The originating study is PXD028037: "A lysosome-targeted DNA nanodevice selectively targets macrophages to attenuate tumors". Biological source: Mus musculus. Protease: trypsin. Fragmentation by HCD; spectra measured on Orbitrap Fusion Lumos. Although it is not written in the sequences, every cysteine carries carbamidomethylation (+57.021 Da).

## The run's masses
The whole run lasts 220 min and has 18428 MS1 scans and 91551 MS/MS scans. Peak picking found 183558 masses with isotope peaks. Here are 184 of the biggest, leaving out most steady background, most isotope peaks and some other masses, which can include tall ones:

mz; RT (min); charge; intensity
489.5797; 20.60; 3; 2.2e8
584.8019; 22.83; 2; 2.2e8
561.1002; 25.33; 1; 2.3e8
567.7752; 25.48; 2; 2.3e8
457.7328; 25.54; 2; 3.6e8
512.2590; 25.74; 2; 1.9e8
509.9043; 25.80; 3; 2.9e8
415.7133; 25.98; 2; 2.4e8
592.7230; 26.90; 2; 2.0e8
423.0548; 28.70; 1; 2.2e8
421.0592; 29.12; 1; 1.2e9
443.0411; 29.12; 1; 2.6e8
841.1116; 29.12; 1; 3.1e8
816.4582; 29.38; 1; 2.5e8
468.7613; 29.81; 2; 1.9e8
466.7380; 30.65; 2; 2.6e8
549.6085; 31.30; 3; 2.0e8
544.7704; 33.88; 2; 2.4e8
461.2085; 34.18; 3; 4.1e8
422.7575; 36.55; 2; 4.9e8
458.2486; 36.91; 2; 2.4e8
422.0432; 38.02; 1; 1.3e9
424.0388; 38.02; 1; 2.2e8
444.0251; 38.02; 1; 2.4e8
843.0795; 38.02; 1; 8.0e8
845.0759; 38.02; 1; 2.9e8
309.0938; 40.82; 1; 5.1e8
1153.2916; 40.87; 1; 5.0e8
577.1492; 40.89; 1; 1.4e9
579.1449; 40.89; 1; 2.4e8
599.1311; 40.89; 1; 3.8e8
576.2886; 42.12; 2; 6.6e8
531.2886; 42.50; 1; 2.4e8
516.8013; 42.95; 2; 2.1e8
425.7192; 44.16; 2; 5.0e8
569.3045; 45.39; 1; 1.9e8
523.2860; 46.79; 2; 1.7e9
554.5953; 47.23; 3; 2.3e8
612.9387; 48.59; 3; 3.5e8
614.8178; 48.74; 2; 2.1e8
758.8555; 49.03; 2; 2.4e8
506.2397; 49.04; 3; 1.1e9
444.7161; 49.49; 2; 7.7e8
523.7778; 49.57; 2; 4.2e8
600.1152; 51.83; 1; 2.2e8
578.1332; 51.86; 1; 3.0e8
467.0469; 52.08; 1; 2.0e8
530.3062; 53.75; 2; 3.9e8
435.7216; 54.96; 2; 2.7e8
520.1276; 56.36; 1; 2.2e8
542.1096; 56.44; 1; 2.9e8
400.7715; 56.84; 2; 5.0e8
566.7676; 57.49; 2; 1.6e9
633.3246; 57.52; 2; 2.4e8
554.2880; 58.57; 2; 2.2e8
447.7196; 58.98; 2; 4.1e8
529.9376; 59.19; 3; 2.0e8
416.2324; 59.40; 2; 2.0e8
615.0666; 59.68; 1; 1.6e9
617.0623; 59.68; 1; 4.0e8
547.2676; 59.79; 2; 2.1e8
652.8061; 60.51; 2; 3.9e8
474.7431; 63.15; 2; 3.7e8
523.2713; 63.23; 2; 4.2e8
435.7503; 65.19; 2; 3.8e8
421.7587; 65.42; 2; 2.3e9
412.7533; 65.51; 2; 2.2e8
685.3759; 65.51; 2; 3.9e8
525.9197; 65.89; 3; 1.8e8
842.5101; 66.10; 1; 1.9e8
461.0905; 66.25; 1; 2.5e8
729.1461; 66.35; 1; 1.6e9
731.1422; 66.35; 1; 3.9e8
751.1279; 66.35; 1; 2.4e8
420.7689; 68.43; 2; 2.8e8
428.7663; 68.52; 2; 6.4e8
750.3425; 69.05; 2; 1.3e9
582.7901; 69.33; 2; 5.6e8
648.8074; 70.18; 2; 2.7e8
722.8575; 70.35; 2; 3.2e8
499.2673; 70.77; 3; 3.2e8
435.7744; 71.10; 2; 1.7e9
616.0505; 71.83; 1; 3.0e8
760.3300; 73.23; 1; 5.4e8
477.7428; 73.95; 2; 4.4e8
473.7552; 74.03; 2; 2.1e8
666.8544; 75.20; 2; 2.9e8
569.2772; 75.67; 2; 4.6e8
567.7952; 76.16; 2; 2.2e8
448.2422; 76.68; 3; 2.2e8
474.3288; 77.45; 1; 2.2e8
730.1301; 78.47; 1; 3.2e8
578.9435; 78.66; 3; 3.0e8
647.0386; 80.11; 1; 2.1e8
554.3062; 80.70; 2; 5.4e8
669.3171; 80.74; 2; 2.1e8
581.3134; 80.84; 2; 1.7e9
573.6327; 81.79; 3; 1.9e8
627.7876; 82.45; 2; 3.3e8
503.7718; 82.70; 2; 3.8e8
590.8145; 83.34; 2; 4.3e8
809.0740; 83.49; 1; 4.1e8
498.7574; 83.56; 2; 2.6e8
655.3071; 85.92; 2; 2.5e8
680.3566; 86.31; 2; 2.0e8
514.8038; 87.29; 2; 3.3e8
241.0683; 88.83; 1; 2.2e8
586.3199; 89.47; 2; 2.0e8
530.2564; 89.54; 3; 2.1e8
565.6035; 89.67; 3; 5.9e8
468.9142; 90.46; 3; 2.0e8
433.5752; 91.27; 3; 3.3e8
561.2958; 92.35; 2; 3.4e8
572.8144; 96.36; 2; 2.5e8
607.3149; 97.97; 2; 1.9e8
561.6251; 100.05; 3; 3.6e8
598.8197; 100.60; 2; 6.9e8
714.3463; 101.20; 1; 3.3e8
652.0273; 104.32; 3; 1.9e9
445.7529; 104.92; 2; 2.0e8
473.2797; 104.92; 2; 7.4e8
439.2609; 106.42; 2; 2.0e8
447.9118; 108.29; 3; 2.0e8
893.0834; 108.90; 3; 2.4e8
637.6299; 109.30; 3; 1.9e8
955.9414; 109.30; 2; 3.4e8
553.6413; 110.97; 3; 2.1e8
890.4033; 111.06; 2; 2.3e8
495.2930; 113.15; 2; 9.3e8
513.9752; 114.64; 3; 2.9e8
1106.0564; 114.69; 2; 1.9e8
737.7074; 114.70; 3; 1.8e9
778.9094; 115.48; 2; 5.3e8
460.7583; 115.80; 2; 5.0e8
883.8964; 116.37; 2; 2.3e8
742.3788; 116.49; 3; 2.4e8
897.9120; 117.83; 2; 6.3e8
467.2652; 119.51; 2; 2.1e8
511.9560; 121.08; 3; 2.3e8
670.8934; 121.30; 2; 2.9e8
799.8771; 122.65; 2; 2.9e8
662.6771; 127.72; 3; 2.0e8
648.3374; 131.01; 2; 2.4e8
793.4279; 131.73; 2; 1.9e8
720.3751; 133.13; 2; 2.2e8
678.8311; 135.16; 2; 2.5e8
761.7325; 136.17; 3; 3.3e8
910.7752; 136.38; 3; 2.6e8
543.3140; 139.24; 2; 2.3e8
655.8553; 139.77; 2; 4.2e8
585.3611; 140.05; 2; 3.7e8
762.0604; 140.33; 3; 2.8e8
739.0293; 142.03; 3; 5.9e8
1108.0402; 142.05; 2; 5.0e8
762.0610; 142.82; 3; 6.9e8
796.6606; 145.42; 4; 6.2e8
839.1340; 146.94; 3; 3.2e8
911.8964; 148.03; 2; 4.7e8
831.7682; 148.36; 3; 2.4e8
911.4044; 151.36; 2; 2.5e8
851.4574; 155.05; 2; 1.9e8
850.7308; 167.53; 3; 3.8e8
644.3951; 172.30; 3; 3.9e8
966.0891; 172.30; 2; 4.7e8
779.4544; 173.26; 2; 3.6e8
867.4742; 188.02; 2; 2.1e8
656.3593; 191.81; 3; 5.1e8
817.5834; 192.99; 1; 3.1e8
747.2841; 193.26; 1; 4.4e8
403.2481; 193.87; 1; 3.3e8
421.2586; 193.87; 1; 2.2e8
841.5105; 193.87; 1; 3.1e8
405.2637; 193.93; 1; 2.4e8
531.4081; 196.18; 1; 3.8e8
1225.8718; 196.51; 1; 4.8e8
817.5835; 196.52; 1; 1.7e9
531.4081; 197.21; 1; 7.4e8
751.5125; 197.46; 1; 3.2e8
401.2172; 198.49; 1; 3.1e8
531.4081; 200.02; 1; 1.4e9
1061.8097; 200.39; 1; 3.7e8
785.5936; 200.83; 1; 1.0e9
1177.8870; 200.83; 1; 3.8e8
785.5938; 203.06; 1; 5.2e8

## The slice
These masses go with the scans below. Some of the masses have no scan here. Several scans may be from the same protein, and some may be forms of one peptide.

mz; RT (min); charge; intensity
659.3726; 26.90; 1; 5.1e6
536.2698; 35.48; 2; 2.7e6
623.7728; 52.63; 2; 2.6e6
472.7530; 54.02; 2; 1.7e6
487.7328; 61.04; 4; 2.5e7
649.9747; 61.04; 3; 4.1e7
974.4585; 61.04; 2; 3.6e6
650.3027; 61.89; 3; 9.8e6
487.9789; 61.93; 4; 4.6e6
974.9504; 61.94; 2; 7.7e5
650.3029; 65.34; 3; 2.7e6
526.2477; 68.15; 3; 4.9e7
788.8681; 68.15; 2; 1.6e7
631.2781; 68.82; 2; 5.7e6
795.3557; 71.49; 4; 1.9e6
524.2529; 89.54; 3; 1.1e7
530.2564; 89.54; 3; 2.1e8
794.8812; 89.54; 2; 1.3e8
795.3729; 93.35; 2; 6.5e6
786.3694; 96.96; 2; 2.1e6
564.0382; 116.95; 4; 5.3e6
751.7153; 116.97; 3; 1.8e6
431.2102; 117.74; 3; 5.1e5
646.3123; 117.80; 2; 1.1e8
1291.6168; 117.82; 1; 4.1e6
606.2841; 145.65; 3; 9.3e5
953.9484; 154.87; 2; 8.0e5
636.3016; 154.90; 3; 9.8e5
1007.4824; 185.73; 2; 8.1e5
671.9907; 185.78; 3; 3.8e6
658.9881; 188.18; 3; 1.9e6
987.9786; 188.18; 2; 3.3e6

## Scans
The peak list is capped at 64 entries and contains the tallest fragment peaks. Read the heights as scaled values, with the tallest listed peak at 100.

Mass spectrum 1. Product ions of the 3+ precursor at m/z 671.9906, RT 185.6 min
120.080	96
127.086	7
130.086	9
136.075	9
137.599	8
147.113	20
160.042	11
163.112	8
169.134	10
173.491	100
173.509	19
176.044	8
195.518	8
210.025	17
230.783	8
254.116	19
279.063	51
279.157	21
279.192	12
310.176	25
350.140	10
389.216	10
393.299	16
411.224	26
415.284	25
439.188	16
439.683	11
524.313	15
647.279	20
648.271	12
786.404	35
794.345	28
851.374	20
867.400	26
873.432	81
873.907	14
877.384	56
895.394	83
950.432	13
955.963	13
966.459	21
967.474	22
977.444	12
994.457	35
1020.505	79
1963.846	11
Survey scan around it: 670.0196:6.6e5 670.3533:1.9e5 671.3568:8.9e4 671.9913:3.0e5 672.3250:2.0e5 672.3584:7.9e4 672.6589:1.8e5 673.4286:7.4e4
Peak identities: y1 +K = 147.113, y2 +Y = 310.176, y3 +T = 411.224, y4 +L = 524.313, y6 +DF = 786.404, y7 +S = 873.432, y8 +F = 1020.505, b7 = 647.279, b8 +F = 794.345, b9 +T = 895.394, b10 +V = 994.457, y1-NH3 = 130.086, b9-H2O = 877.384, b10-NH3 = 977.444, a9 = 867.400, F immonium = 120.080, Y immonium = 136.075
Proposed peptide: NGPVEGAFTVFSDFLTYK with a sodium ion in place of a proton (+21.982 Da); the site is not settled, fairly high

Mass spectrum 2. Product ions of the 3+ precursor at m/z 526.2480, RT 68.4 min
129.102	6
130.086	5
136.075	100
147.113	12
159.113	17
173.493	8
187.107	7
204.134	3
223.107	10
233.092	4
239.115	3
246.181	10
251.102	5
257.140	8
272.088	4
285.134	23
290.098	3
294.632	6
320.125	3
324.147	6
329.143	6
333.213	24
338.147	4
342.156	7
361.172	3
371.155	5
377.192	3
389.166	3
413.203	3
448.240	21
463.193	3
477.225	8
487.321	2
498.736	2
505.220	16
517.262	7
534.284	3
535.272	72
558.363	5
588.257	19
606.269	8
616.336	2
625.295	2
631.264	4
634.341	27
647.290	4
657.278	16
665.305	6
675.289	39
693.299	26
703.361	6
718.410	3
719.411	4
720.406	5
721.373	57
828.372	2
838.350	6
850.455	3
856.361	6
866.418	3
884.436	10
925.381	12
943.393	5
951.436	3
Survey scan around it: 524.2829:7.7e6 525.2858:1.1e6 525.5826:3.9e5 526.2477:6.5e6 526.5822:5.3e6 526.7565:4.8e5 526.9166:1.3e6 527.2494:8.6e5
Peak identities: y1 +K = 147.113, y2 +V = 246.181, y3 +S = 333.213, y4 +N(deam) = 448.240, y5 +S = 535.272, y6 +V = 634.341, y7 +S = 721.373, y8 +Y = 884.436, b2 +HF = 285.134, b3 +G = 342.156, b4 +Y = 505.220, b5 +T = 606.269, b6 +S = 693.299, b7 +Y = 856.361, b8 +S = 943.393, y1-H2O = 129.102, y1-NH3 = 130.086, y5-H2O = 517.262, y7-H2O = 703.361, y8-H2O = 866.418, b3-H2O = 324.147, b5-H2O = 588.257, b5-H2O^2 = 294.632, b6-H2O = 675.289, b6-H2O^2 = 338.147, b7-H2O = 838.350, b8-H2O = 925.381, b8-H2O^2 = 463.193, b12-H2O^2 = 657.278, a2 = 257.140, a4 = 477.225, a6 = 665.305, a7 = 828.372, internal SV-CO = 159.113, internal SV = 187.107, internal SY-CO = 223.107, internal SY-H2O = 233.092, internal SY = 251.102, internal SN(deam)S-H2O = 272.088, internal SN(deam)S = 290.098, internal SVSN(deam) = 389.166, Y immonium = 136.075
Proposed peptide: HFGYTSYSVSN(deam)SVK, high

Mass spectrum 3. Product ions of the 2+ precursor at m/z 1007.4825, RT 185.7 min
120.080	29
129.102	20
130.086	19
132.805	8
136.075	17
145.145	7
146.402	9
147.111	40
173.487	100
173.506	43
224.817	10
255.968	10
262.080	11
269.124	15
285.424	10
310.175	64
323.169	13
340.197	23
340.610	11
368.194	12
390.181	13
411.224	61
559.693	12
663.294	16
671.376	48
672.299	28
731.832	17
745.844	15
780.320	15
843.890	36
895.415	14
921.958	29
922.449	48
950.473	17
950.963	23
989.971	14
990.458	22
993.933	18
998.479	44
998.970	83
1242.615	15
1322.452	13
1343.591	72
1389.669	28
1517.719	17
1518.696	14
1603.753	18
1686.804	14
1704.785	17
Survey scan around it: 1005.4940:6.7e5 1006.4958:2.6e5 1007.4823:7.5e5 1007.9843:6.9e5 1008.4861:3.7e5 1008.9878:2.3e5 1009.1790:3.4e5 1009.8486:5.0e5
The same neutral mass as scan 1, in a different charge state and at about the same time. A modification may sit on another residue here, which would move the fragments between the two sites. Recurring here: that scan's y1, y2 and y3.
Peak identities: y1 +K = 147.111, y2 +Y = 310.175, y3 +T = 411.224, y5 +FL = 671.376, y7 +SD(na) = 895.415, y10 +TVF = 1242.615, y11 +F = 1389.669, y13 +GA = 1517.719, y16^2 +PVE = 921.958, y17^2 +G = 950.473, b3 +NGP = 269.124, b4 +V = 368.194, b13 = 1343.591, b15 +FL = 1603.753, b16 +T = 1704.785, y1-H2O = 129.102, y1-NH3 = 130.086, b16-H2O = 1686.804, a4 = 340.197, prec-H2O^2 = 998.479, prec-NH3^2 = 998.970, F immonium = 120.080, Y immonium = 136.075
Proposed peptide: NGPVEGAFTVFSDFLTYK plus a sodium ion in place of a proton (+21.982 Da), site not determined, fairly high

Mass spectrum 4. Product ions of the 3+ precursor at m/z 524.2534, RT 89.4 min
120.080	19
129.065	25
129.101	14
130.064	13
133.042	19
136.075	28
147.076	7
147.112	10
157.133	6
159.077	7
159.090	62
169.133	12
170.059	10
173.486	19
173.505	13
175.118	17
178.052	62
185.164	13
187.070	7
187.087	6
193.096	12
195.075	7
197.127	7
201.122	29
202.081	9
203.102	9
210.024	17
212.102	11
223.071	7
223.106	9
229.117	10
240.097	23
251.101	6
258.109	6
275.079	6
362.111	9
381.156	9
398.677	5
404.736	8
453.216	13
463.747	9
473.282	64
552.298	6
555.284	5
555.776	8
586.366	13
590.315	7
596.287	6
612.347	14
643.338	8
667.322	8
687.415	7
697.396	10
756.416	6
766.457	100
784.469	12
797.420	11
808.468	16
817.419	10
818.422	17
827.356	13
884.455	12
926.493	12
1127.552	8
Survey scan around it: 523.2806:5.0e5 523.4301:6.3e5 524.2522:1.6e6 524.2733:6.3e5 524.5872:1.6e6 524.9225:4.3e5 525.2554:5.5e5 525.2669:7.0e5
Peak identities: no assignments
Proposed peptide: unknown

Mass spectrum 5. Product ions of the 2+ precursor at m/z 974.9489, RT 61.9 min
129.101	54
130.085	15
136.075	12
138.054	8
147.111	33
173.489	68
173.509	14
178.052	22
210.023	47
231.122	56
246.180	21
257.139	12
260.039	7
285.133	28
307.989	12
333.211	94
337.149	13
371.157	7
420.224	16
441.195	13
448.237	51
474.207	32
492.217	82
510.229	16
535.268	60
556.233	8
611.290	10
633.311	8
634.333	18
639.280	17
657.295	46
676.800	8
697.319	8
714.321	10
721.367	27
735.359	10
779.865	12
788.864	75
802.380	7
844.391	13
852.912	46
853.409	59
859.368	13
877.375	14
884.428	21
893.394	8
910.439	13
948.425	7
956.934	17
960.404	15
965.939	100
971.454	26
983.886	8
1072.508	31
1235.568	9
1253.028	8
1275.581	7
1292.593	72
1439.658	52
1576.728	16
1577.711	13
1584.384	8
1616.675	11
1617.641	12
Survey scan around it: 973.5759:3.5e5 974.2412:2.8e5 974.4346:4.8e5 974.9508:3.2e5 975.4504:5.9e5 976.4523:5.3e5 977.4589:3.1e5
Compared with scan 2, this peptide measures about 372.16 Da heavier. Shared peaks include that scan's y1, y2, y3, y4, y5, y6, y7 and y8. Moved by the same mass: that scan's b2 to 657.295 (b5 here), b3 to 714.321 (b6 here), b4 to 877.375 (b7 here).
Peak identities: y1 +K = 147.111, y2 +V = 246.180, y3 +S = 333.211, y4 +N(deam) = 448.237, y5 +S = 535.268, y6 +V = 634.333, y7 +S = 721.367, y8 +Y = 884.428, y9 +S = 971.454, y10 +T = 1072.508, y11 +Y = 1235.568, y12 +G = 1292.593, y13 +F = 1439.658, y14 +H = 1576.728, y14^2 = 788.864, y15^2 +K = 852.912, b4 = 510.229, b5 +F = 657.295, b6 +G = 714.321, b7 +Y = 877.375, b14 = 1616.675, y1-H2O = 129.101, y1-NH3 = 130.085, y14-H2O^2 = 779.865, y15-NH3^2 = 844.391, b4-H2O = 492.217, b5-H2O = 639.280, b7-H2O = 859.368, b8-H2O = 960.404, prec-H2O^2 = 965.939, internal HF-CO = 257.139, internal HF = 285.133, Y immonium = 136.075, y15^2 13C = 853.409
Proposed peptide: EDKHFGYTSYSVSN(deam)SVK, high

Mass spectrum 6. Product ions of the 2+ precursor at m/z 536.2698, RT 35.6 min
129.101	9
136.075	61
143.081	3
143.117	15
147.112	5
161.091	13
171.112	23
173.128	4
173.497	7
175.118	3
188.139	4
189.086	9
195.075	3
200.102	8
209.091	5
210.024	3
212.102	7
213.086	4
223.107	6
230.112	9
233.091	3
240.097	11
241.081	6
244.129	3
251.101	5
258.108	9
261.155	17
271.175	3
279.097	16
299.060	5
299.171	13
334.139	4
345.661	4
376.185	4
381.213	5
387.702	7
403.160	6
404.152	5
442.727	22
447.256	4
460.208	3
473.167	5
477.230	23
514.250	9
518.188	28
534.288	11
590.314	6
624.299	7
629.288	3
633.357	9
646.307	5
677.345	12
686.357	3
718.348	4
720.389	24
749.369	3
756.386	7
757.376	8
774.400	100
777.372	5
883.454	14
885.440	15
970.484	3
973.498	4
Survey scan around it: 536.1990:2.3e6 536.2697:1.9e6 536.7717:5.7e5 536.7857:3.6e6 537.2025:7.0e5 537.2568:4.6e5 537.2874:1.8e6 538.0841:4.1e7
Peak identities: y1 +K = 147.112, y4 +NSV = 447.256, y5 +S = 534.288, y6 +V = 633.357, y7 +S = 720.389, y8 +Y = 883.454, y9 +S = 970.484, b2 +TS = 189.086, y1-H2O = 129.101, y9-NH3^2 = 477.230, b3-H2O = 334.139, a2 = 161.091, Y immonium = 136.075
Proposed peptide: TSYSVSNSVK, high

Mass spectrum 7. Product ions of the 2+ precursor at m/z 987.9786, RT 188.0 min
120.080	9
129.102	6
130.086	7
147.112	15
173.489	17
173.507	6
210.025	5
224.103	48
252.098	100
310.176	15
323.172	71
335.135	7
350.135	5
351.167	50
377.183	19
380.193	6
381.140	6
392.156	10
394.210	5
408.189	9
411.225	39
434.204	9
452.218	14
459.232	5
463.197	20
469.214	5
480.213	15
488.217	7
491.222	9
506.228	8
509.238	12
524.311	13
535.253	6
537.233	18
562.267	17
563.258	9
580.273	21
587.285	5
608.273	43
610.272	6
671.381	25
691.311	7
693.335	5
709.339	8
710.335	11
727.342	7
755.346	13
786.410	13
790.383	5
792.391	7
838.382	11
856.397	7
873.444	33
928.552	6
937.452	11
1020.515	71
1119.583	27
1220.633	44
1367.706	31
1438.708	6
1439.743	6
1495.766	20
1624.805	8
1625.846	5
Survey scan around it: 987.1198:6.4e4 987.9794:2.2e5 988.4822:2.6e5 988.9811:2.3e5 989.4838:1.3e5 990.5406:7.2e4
Relative to scan 1, this peptide measures about 39.01 Da lighter. Recurring here: that scan's y1, y2, y3, y4, y6, y7 and y8. Moved by the same mass: that scan's b7 to 608.273, b8 to 755.346, b9 to 856.397.
Peak identities: y1 +K = 147.112, y2 +Y = 310.176, y3 +T = 411.225, y4 +L = 524.311, y5 +F = 671.381, y6 +D = 786.410, y7 +S = 873.444, y8 +F = 1020.515, y9 +V = 1119.583, y10 +T = 1220.633, y11 +F = 1367.706, y12 +A = 1438.708, y13 +G = 1495.766, y14 +E = 1624.805, b3 +N(-nh3)GP = 252.098, b4 +V = 351.167, b5 +E = 480.213, b6 +G = 537.233, b7 +A = 608.273, b8 +F = 755.346, b9 +T = 856.397, y1-H2O = 129.102, y1-NH3 = 130.086, b9-H2O = 838.382, b10-H2O = 937.452, a3 = 224.103, a4 = 323.172, a5 = 452.218, a6 = 509.238, a8 = 727.342, internal GAFT = 377.183, F immonium = 120.080
Proposed peptide: N(-nh3)GPVEGAFTVFSDFLTYK, medium

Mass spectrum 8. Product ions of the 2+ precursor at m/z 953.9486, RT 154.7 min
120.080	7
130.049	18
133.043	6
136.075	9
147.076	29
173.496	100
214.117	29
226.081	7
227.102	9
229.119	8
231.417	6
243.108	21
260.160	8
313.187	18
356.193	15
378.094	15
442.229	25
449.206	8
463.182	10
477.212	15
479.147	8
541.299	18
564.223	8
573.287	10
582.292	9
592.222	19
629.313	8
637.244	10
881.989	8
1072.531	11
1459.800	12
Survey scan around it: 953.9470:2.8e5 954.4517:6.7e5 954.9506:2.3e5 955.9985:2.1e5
Peak identities: y1 +Q = 147.076, y2 +I = 260.160, y4 +CG = 477.212, y5 +C = 637.244, b2 +VN = 214.117, b3 +V = 313.187, b4 +E = 442.229, b5 +V = 541.299, y1-NH3 = 130.049, C(cam) immonium = 133.043
Proposed peptide: VNVEVSAEDLLTCCGIQ, high

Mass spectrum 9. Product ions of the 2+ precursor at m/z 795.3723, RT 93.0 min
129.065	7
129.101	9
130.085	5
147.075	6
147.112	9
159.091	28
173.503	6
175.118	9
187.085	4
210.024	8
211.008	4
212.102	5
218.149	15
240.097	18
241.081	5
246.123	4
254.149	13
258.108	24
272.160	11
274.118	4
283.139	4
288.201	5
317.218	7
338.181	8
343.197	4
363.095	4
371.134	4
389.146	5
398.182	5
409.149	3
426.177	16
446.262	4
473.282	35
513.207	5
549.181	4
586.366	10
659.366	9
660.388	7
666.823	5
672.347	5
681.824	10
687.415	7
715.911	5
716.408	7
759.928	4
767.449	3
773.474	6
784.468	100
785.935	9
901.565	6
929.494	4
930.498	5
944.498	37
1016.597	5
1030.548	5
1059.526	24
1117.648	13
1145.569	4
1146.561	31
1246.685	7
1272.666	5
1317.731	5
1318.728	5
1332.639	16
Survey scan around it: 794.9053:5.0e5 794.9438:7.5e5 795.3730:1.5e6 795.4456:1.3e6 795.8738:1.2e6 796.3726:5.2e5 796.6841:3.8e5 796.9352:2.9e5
Peak identities: y1 +R = 175.118, y2 +I = 288.201, y4 +GQ = 473.282, y5 +I = 586.366, y6 +T = 687.415, y7 +P = 784.468, y8 +C = 944.498, y9 +N(deam) = 1059.526, y10 +S = 1146.561, y11 +W = 1332.639, y11^2 = 666.823, b2 +EQ = 258.108, b2-H2O = 240.097, b2-NH3 = 241.081, b3-H2O = 426.177, b4-H2O = 513.207, internal WS-CO = 246.123, internal TIG-H2O = 254.149, internal TIG = 272.160, internal WS = 274.118, internal SN(deam)C = 363.095, internal WSN(deam)-H2O = 371.134, internal WSN(deam) = 389.146, W immonium = 159.091
Proposed peptide: EQWSN(deam)CPTIGQIR, high

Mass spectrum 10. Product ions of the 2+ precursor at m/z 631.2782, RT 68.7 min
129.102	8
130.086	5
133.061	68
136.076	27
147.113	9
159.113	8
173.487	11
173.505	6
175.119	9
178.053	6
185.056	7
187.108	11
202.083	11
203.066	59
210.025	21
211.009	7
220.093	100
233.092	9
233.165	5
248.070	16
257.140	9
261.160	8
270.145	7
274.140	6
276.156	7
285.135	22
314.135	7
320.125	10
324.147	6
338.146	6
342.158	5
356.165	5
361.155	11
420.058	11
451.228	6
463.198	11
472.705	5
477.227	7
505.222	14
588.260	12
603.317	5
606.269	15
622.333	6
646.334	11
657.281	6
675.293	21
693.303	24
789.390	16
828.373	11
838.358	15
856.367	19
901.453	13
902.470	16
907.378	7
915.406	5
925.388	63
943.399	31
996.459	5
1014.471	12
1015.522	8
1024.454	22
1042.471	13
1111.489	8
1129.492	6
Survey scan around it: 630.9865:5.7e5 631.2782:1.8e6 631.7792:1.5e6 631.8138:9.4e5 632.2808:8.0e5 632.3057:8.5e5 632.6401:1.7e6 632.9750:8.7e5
Compared with scan 2, the neutral mass is about 315.18 Da lighter. Shared peaks include that scan's b2, b3, b4, b5, b6, b7 and b8. Shifted by that mass: that scan's y4 to 133.061 (y1 here), y5 to 220.093 (y2 here).
Peak identities: y1 +N = 133.061, y2 +S = 220.093, b2 +HF = 285.135, b3 +G = 342.158, b4 +Y = 505.222, b5 +T = 606.269, b6 +S = 693.303, b7 +Y = 856.367, b8 +S = 943.399, b9 +V = 1042.471, b10 +S = 1129.492, y2-H2O = 202.083, y2-NH3 = 203.066, b3-H2O = 324.147, b5-H2O = 588.260, b6-H2O = 675.293, b6-H2O^2 = 338.146, b7-H2O = 838.358, b8-H2O = 925.388, b8-H2O^2 = 463.198, b9-H2O = 1024.454, b10-H2O = 1111.489, a2 = 257.140, a4 = 477.227, a7 = 828.373, a8 = 915.406, a9 = 1014.471, internal SV-CO = 159.113, internal SV = 187.108, internal SVS = 274.140, Y immonium = 136.076
Proposed peptide: HFGYTSYSVSN, high

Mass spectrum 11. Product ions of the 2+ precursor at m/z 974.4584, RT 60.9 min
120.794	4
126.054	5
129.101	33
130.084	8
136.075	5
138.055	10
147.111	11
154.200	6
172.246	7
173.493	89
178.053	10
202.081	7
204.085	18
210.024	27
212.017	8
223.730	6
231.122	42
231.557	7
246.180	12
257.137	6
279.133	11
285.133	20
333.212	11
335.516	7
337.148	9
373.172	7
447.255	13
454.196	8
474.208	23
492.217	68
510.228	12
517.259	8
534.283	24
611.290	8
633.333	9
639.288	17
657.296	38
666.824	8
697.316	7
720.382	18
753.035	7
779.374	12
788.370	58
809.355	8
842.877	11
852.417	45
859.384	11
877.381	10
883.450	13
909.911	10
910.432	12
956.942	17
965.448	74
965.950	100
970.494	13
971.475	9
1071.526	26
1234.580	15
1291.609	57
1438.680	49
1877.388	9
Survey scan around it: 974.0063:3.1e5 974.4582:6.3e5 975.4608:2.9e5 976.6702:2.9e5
Relative to scan 5, the neutral mass is about 0.98 Da lighter. Shared peaks include that scan's b4, b5, b7, y1, y2 and y3. Moved by the same mass: that scan's y4 to 447.255, y5 to 534.283, y7 to 720.382, y8 to 883.450, y10 to 1071.526.
Peak identities: y1 +K = 147.111, y2 +V = 246.180, y3 +S = 333.212, y4 +N = 447.255, y5 +S = 534.283, y7 +SV = 720.382, y8 +Y = 883.450, y10 +TS = 1071.526, y11 +Y = 1234.580, y12 +G = 1291.609, y13 +F = 1438.680, y14^2 +H = 788.370, y15^2 +K = 852.417, b3 +EDK = 373.172, b4 +H = 510.228, b5 +F = 657.296, b7 +GY = 877.381, y1-H2O = 129.101, y1-NH3 = 130.084, y5-NH3 = 517.259, y14-H2O^2 = 779.374, b4-H2O = 492.217, b5-H2O = 639.288, prec-H2O^2 = 965.448, prec-NH3^2 = 965.950, internal SN = 202.081, internal HF-CO = 257.137, internal HF = 285.133, Y immonium = 136.075
Proposed peptide: EDKHFGYTSYSVSNSVK, high

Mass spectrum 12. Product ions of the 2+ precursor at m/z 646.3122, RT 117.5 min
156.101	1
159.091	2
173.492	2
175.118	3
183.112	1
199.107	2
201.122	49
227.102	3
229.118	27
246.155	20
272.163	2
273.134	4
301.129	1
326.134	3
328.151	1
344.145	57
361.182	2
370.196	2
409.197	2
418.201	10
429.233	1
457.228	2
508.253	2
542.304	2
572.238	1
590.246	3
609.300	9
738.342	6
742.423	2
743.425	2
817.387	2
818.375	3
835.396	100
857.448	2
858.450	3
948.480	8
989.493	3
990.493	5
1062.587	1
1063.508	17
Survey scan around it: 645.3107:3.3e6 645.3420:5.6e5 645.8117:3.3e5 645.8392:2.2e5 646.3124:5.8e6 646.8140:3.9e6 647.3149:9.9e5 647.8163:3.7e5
Peak identities: y1 +R = 175.118, y2 +A = 246.155, y3 +D = 361.182, y4 +F = 508.253, y5 +T = 609.300, y6 +E = 738.342, y7 +P = 835.396, y7^2 = 418.201, y8 +L = 948.480, y9 +D = 1063.508, b2 +DI = 229.118, b3 +D = 344.145, b4 +L = 457.228, y7-H2O = 817.387, y7-NH3 = 818.375, y7-H2O^2 = 409.197, b3-H2O = 326.134, a2 = 201.122, a4 = 429.233, internal PE-CO = 199.107, internal PE = 227.102, internal PET = 328.151, internal PETFD = 590.246
Proposed peptide: DIDLPETFDAR, high

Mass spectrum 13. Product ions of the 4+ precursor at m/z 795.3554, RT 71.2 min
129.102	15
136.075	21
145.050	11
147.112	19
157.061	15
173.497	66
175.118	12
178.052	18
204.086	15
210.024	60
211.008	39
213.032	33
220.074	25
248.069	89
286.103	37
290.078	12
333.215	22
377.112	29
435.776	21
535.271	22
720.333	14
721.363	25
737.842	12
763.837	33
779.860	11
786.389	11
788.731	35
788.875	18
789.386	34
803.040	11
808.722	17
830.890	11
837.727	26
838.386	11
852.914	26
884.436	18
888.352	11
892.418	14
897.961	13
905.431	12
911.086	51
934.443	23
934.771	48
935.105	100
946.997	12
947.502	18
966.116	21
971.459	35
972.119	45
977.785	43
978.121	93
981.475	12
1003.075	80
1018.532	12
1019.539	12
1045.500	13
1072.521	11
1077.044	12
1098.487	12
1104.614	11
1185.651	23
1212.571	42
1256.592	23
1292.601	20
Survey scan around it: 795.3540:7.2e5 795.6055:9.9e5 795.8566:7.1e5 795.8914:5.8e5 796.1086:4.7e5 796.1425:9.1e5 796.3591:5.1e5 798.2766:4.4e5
Against scan 5, the neutral mass is about 1229.51 Da heavier. Recurring here: that scan's y5, y7, y8, y9, y10, y12, y14^2 and y15^2.
Peak identities: y1 +K = 147.112, y3 +SV = 333.215, y5 +SN(deam) = 535.271, y7 +SV = 721.363, y8 +Y = 884.436, y9 +S = 971.459, y10 +T = 1072.521, y12 +GY = 1292.601, y13^2 +F = 720.333, y14^2 +H = 788.875, y15^2 +K = 852.914, y21^2 = 1212.571, y21^3 = 808.722, y22^3 +S = 837.727, y24^3 +GY = 911.086, y25^3 +A = 934.771, y26^3 +E = 977.785, b2 +SC = 248.069, b3 +E = 377.112, y1-H2O = 129.102, y14-H2O^2 = 779.860, a2 = 220.074, Y immonium = 136.075, y25^3 13C = 935.105, y26^3 13C = 978.121
Proposed peptide: SCEAGYSPSYKEDKHFGYTSYSVSN(deam)SVK, high

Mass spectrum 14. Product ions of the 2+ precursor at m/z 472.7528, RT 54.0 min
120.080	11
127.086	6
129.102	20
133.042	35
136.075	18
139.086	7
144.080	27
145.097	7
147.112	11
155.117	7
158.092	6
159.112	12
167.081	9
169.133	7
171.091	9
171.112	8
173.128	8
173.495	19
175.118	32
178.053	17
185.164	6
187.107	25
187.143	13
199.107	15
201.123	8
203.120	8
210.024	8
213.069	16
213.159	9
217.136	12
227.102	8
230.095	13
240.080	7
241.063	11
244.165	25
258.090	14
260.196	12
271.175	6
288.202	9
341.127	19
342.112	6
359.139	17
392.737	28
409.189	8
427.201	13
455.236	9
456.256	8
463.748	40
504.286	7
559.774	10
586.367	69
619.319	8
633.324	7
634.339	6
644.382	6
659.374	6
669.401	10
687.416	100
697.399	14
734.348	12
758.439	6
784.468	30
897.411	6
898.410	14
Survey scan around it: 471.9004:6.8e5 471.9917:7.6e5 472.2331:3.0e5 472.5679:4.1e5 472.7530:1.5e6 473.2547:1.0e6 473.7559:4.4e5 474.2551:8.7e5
Relative to scan 9, this peptide measures about 645.24 Da lighter. The peaks in common include scan 9's y1, y2, y5, y6 and y7.
Peak identities: y1 +R = 175.118, y2 +I = 288.202, y5 +IGQ = 586.367, y6 +T = 687.416, y7 +P = 784.468, y7^2 = 392.737, b2 +CP = 258.090, b3 +T = 359.139, y1-NH3 = 158.092, y2-NH3 = 271.175, y4-NH3 = 456.256, y6-H2O = 669.401, b2-H2O = 240.080, b3-H2O = 341.127, a1 = 133.042, a2 = 230.095, prec-H2O^2 = 463.748, internal IG = 171.112, internal PT = 199.107
Proposed peptide: CPTIGQIR, high

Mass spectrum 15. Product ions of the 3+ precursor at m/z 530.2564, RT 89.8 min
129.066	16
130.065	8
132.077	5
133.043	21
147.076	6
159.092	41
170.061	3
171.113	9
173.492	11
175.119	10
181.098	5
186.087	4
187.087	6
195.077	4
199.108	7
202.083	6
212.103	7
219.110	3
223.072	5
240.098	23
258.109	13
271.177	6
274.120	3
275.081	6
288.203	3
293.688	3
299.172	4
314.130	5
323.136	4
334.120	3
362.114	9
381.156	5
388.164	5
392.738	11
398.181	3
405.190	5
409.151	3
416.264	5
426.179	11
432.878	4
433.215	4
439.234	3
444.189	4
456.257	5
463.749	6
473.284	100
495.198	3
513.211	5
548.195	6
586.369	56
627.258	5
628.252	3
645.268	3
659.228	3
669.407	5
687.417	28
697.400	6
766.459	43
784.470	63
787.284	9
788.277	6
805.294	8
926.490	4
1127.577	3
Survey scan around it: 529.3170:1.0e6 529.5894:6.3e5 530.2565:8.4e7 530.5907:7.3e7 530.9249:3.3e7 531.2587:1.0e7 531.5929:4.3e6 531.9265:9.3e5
Against scan 9, this peptide measures about 0.98 Da lighter. The peaks in common include that scan's b2, y1, y2, y4, y5, y6 and y7.
Peak identities: y1 +R = 175.119, y2 +I = 288.203, y3 +Q = 416.264, y4 +G = 473.284, y5 +I = 586.369, y5^2 = 293.688, y6 +T = 687.417, y7 +P = 784.470, y7^2 = 392.738, b2 +EQ = 258.109, b3 +W = 444.189, b5 +SN = 645.268, b6 +C = 805.294, y2-NH3 = 271.177, y4-NH3 = 456.257, y6-H2O = 669.407, y7-H2O = 766.459, y8-H2O = 926.490, y8-H2O^2 = 463.749, b2-H2O = 240.098, b3-H2O = 426.179, b4-H2O = 513.211, b5-H2O = 627.258, b6-H2O = 787.284, internal IG = 171.113, internal PT-H2O = 181.098, internal GQ = 186.087, internal PT = 199.108, internal SN = 202.083, internal WS = 274.120, internal NC = 275.081, internal IGQ = 299.172, internal SNC = 362.114, internal WSN = 388.164, internal WSNC = 548.195, C(cam) immonium = 133.043, W immonium = 159.092
Proposed peptide: EQWSNCPTIGQIR, high

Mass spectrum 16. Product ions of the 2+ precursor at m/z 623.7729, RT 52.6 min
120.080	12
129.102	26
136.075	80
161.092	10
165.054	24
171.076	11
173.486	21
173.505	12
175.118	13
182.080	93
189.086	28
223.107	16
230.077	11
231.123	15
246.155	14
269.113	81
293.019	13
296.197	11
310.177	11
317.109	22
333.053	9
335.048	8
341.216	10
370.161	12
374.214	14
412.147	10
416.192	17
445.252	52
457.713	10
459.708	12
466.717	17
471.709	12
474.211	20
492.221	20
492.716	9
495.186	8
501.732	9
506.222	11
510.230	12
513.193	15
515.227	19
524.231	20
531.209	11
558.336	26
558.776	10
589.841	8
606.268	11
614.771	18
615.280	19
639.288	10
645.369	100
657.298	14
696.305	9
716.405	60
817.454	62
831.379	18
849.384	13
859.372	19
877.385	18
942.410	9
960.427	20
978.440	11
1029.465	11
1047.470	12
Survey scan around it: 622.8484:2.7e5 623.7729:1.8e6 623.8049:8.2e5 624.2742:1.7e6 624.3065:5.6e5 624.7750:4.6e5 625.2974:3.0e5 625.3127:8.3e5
Compared with scan 11, the neutral mass is about 701.37 Da lighter. Recurring here: scan 11's b4, b5 and b7. Shifted by that mass, divided by the ion's charge: scan 11's y8 to 182.080 (y1 here), y10 to 370.161 (y3 here), y15^2 to 501.732 (y8^2 here).
Peak identities: y1 +Y = 182.080, y2 +S = 269.113, y3 +T = 370.161, y8^2 = 501.732, b4 = 510.230, b5 +F = 657.298, b7 +GY = 877.385, b8 +T = 978.440, b4-H2O = 492.221, b5-H2O = 639.288, b6-H2O = 696.305, b7-H2O = 859.372, b8-H2O = 960.427, b9-H2O^2 = 524.231, a7 = 849.384, prec-H2O^2 = 614.771, F immonium = 120.080, Y immonium = 136.075
Proposed peptide: EDKHFGYTSY, high

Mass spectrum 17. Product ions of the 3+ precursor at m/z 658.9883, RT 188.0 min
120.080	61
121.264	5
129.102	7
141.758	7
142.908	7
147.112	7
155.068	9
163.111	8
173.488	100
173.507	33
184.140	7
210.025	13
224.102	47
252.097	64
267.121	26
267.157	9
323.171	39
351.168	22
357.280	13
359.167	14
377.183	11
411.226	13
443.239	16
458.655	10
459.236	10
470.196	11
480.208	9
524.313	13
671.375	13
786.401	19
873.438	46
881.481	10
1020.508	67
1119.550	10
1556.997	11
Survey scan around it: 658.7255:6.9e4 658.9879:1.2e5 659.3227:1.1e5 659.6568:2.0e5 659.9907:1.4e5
Against scan 1, this peptide measures about 39.01 Da lighter. The peaks in common include that scan's y1, y3, y4, y6, y7 and y8.
Peak identities: y1 +K = 147.112, y3 +TY = 411.226, y4 +L = 524.313, y5 +F = 671.375, y6 +D = 786.401, y7 +S = 873.438, y8 +F = 1020.508, y9 +V = 1119.550, b3 +N(-nh3)GP = 252.097, b4 +V = 351.168, b5 +E = 480.208, y1-H2O = 129.102, a3 = 224.102, a4 = 323.171, internal GAFT = 377.183, F immonium = 120.080
Proposed peptide: N(-nh3)GPVEGAFTVFSDFLTYK, medium

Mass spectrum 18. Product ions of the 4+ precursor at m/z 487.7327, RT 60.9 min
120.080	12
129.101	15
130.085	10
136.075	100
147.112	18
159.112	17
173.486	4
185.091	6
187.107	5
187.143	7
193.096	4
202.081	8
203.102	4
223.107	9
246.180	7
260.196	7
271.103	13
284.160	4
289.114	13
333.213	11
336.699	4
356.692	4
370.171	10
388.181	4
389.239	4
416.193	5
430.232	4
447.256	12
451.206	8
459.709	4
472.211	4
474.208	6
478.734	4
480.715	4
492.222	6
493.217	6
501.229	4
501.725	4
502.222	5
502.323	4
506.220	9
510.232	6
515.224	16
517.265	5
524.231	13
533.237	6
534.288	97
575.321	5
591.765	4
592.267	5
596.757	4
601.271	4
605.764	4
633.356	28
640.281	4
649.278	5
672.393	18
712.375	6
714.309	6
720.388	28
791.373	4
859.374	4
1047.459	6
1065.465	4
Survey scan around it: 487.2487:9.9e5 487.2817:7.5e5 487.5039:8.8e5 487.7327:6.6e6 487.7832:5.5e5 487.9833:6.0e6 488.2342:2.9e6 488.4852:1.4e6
The same neutral mass as scan 11, in a different charge state and at about the same time. Shared peaks include that scan's b4, y1, y2, y3, y4, y5 and y7.
Peak identities: y1 +K = 147.112, y2 +V = 246.180, y3 +S = 333.213, y4 +N = 447.256, y5 +S = 534.288, y6 +V = 633.356, y7 +S = 720.388, b4 = 510.232, b6 +FG = 714.309, b9 +YTS = 1065.465, b9^2 = 533.237, b12^3 +YSV = 472.211, b13^3 +S = 501.229, b16^3 +NSV = 601.271, y1-H2O = 129.101, y1-NH3 = 130.085, y4-NH3 = 430.232, y5-NH3 = 517.265, b4-H2O = 492.222, b5-NH3 = 640.281, b7-H2O = 859.374, b8-H2O^2 = 480.715, b9-H2O = 1047.459, b9-H2O^2 = 524.231, b10-H2O^2 = 605.764, b11-H2O^2 = 649.278, internal SV-CO = 159.112, internal SV = 187.107, internal SN = 202.081, internal SNS-H2O = 271.103, internal SNS = 289.114, internal SVSN = 388.181, F immonium = 120.080, Y immonium = 136.075
Proposed peptide: EDKHFGYTSYSVSNSVK, high

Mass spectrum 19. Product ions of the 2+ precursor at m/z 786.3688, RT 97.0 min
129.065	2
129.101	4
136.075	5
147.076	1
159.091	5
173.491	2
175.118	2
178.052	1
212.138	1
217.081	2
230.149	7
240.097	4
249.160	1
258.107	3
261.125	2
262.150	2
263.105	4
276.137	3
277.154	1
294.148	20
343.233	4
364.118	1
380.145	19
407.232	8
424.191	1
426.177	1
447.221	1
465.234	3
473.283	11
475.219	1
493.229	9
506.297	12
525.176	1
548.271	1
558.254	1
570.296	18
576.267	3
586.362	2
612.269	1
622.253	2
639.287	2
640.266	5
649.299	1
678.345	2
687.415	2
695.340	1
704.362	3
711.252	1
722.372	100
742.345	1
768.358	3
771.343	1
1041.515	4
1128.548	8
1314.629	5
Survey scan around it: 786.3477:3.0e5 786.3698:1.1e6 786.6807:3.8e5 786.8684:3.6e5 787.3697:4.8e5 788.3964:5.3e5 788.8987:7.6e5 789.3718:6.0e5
Compared with scan 15, the neutral mass is about 17.02 Da lighter. The peaks in common include scan 15's b2, y1, y4, y5 and y6.
Peak identities: y1 +R = 175.118, y4 +GQI = 473.283, y5 +I = 586.362, y6 +T = 687.415, y9 +N(-nh3)CP = 1041.515, y10 +S = 1128.548, y11 +W = 1314.629, b2 +EQ = 258.107, y11-NH3^2 = 649.299, b2-H2O = 240.097, b3-H2O = 426.177, W immonium = 159.091
Proposed peptide: EQWSN(-nh3)CPTIGQIR, medium

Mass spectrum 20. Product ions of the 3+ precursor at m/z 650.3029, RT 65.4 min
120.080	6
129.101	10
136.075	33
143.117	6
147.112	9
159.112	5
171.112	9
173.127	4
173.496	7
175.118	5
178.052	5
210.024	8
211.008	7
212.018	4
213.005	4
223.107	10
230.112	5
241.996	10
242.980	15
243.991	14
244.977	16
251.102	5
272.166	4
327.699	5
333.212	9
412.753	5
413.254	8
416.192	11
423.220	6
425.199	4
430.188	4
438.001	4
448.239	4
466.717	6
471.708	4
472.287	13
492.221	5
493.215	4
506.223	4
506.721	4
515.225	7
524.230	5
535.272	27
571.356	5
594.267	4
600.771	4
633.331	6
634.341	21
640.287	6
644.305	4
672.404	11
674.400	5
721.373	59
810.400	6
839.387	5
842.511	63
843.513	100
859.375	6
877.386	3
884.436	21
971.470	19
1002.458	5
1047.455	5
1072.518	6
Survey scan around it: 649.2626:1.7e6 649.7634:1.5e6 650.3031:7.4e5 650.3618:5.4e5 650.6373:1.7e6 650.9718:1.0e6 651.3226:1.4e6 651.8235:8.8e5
The same neutral mass as scan 5, at another charge, but 3 min later. Shared peaks include that scan's y3, y4, y5, y6, y7, y8, y9 and y10.
Peak identities: y1 +K = 147.112, y3 +SV = 333.212, y4 +N(deam) = 448.239, y5 +S = 535.272, y6 +V = 634.341, y7 +S = 721.373, y8 +Y = 884.436, y9 +S = 971.470, y10 +T = 1072.518, b7 = 877.386, y1-H2O = 129.101, b4-H2O = 492.221, b7-H2O = 859.375, b7-H2O^2 = 430.188, b9-H2O = 1047.455, b9-H2O^2 = 524.230, prec-H2O^3 = 644.305, F immonium = 120.080, Y immonium = 136.075
Proposed peptide: EDKHFGYTSYSVSN(deam)SVK, high

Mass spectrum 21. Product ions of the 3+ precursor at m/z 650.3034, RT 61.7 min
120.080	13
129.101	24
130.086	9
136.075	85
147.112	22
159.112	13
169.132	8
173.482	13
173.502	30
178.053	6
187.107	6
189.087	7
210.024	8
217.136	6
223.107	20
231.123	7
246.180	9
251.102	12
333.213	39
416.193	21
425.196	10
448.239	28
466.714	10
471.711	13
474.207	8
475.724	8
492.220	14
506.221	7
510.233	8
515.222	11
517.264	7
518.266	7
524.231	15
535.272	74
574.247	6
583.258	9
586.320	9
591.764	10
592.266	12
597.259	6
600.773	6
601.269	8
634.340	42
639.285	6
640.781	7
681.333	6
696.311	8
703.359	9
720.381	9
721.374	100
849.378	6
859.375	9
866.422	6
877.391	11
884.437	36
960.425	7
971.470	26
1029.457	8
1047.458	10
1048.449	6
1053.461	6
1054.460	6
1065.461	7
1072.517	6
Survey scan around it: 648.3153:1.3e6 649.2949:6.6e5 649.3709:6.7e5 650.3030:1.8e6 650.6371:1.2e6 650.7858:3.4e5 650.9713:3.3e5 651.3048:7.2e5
The same precursor as scan 20, but 4 min earlier. The peaks in common include that scan's y3, y4, y5, y6, y7, y8, y9 and y10.
Peak identities: y1 +K = 147.112, y2 +V = 246.180, y3 +S = 333.213, y4 +N(deam) = 448.239, y5 +S = 535.272, y6 +V = 634.340, y7 +S = 721.374, y8 +Y = 884.437, y9 +S = 971.470, y10 +T = 1072.517, b4 = 510.233, b7 +FGY = 877.391, b9 +TS = 1065.461, y1-H2O = 129.101, y1-NH3 = 130.086, y5-H2O = 517.264, y7-H2O = 703.359, y8-H2O = 866.422, b4-H2O = 492.220, b5-H2O = 639.285, b6-H2O = 696.311, b7-H2O = 859.375, b8-H2O = 960.425, b9-H2O = 1047.458, b9-NH3 = 1048.449, b9-H2O^2 = 524.231, internal SV-CO = 159.112, internal SV = 187.107, internal TS = 189.087, internal SY-CO = 223.107, internal SY = 251.102, F immonium = 120.080, Y immonium = 136.075
Proposed peptide: EDKHFGYTSYSVSN(deam)SVK, high

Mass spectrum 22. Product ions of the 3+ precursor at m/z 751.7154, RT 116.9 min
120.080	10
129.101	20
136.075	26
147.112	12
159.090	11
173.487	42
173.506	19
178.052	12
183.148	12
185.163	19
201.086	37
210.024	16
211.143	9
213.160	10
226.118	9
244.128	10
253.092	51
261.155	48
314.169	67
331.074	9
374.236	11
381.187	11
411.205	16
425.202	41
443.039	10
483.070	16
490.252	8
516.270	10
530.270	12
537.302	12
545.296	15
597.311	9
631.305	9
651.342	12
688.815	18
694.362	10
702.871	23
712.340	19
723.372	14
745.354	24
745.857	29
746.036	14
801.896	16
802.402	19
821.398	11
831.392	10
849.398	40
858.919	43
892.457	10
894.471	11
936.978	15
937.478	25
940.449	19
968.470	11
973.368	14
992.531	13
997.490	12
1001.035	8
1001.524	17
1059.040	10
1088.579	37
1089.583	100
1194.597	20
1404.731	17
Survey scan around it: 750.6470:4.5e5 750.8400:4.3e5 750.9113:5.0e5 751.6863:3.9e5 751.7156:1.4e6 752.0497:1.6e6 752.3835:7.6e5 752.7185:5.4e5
Peak identities: y1 +K = 147.112, y2 +N = 261.155, y3 +I = 374.236, y4 +Y = 537.302, y5 +N = 651.342, y8 +DLI = 992.531, y10 +SD = 1194.597, y12 +PL = 1404.731, y12^2 = 702.871, y16^2 = 936.978, b2 +HD = 253.092, b3 +K = 381.187, b6 +PSF = 712.340, b7 +H = 849.398, b7^2 = 425.202, b9^2 +PL = 530.270, b11^2 +SD = 631.305, b12^2 +D = 688.815, b13^2 +L = 745.354, b14^2 +I = 801.896, b15^2 +N = 858.919, b16^2 +Y = 940.449, y1-H2O = 129.101, y2-NH3 = 244.128, y12-NH3^2 = 694.362, b7-H2O = 831.392, a7 = 821.398, prec-NH3^3 = 746.036, internal PL-CO = 183.148, internal PL = 211.143, F immonium = 120.080, Y immonium = 136.075, b13^2 13C = 745.857, b14^2 13C = 802.402, y16^2 13C = 937.478
Proposed peptide: HDKPSFHPLSDDLINYINK, high

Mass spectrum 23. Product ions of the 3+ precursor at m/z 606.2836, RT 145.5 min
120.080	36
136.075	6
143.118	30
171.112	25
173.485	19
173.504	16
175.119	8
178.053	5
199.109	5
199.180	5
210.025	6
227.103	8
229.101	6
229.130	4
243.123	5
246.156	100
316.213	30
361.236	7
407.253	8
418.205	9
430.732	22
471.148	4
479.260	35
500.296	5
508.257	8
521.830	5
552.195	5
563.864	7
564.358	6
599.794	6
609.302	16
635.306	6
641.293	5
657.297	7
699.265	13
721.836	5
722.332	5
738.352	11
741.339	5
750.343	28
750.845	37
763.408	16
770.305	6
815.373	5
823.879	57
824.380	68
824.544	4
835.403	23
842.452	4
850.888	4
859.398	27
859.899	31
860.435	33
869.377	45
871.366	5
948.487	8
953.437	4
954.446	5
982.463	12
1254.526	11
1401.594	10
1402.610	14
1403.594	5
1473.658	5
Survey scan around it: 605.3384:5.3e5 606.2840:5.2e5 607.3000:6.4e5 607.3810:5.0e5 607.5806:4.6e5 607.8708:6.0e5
Compared with scan 12, this peptide measures about 525.22 Da heavier. Recurring here: scan 12's y1, y2, y4, y5, y6, y7, y7^2 and y8. Shifted by that mass: scan 12's b3 to 869.377 (b8 here), b4 to 982.463 (b9 here).
Peak identities: y1 +R = 175.119, y2 +A = 246.156, y4 +FD = 508.257, y5 +T = 609.302, y6 +E = 738.352, y7 +P = 835.403, y7^2 = 418.205, y8 +L = 948.487, y10^2 +ID(na) = 599.794, y11^2 +D = 657.297, y12^2 +E = 721.836, y13^2 +G = 750.343, y14^2 +F = 823.879, y15^2 +A = 859.398, b2 +VA = 171.112, b8 = 869.377, b9 +L = 982.463, y2-NH3 = 229.130, y13-H2O^2 = 741.339, y14-NH3^2 = 815.373, y15-NH3^2 = 850.888, a2 = 143.118, internal PE-CO = 199.109, internal PE = 227.103, F immonium = 120.080, y12^2 13C = 722.332, y13^2 13C = 750.845, y14^2 13C = 824.380, y15^2 13C = 859.899
Proposed peptide: VAFGEDIDLPETFDAR and a sodium ion in place of a proton (+21.982 Da), position not fixed by the fragments, fairly high

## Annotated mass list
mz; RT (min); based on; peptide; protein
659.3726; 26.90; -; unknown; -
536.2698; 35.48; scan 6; TSYSVSNSVK; Ctsb
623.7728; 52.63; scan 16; EDKHFGYTSY; Ctsb
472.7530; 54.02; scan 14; CPTIGQIR; Ctsb
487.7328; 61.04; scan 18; EDKHFGYTSYSVSNSVK; Ctsb
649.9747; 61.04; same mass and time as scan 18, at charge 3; EDKHFGYTSYSVSNSVK; Ctsb
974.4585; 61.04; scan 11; EDKHFGYTSYSVSNSVK; Ctsb
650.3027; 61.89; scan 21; EDKHFGYTSYSVSN(deam)SVK; Ctsb
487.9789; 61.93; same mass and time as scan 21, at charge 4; EDKHFGYTSYSVSN(deam)SVK; Ctsb
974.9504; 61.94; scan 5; EDKHFGYTSYSVSN(deam)SVK; Ctsb
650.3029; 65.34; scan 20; EDKHFGYTSYSVSN(deam)SVK; Ctsb
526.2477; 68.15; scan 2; HFGYTSYSVSN(deam)SVK; Ctsb
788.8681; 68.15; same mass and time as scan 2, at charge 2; HFGYTSYSVSN(deam)SVK; Ctsb
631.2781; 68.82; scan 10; HFGYTSYSVSN; Ctsb
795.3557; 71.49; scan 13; SCEAGYSPSYKEDKHFGYTSYSVSN(deam)SVK; Ctsb
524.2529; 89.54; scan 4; unknown; -
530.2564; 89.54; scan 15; EQWSNCPTIGQIR; Ctsb
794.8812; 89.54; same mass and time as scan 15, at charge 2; EQWSNCPTIGQIR; Ctsb
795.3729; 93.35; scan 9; EQWSN(deam)CPTIGQIR; Ctsb
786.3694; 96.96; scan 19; EQWSN(-nh3)CPTIGQIR (uncertain); Ctsb, if the peptide is right
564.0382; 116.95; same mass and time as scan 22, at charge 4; HDKPSFHPLSDDLINYINK; Ctsb
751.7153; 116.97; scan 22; HDKPSFHPLSDDLINYINK; Ctsb
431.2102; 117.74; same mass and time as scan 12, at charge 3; DIDLPETFDAR; Ctsb
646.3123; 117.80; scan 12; DIDLPETFDAR; Ctsb
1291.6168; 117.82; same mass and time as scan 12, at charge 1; DIDLPETFDAR; Ctsb
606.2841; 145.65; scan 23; VAFGEDIDLPETFDAR and a sodium ion in place of a proton (+21.982 Da), position not fixed by the fragments; Ctsb
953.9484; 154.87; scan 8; VNVEVSAEDLLTCCGIQ; Ctsb
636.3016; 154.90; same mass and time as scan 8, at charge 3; VNVEVSAEDLLTCCGIQ; Ctsb
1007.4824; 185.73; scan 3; NGPVEGAFTVFSDFLTYK plus a sodium ion in place of a proton (+21.982 Da), site not determined; Ctsb
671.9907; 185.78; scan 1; NGPVEGAFTVFSDFLTYK + a sodium ion in place of a proton (+21.982 Da) (site open); Ctsb
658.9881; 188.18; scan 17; N(-nh3)GPVEGAFTVFSDFLTYK (uncertain); Ctsb, if the peptide is right
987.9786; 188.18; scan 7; N(-nh3)GPVEGAFTVFSDFLTYK (uncertain); Ctsb, if the peptide is right

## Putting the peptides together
- Scans 1, 2, 3, 5, 6, 8, 9, 10, 11, 12, 13, 14, 15, 16, 18, 20, 21, 22 and 23: 13 peptides of Cathepsin B (Ctsb, P10605). These scans cover residues 18-36, 72-100, 129-145, 210-237 and 246-263 of its 339 residues. Scans 7, 17 and 19 may belong here too.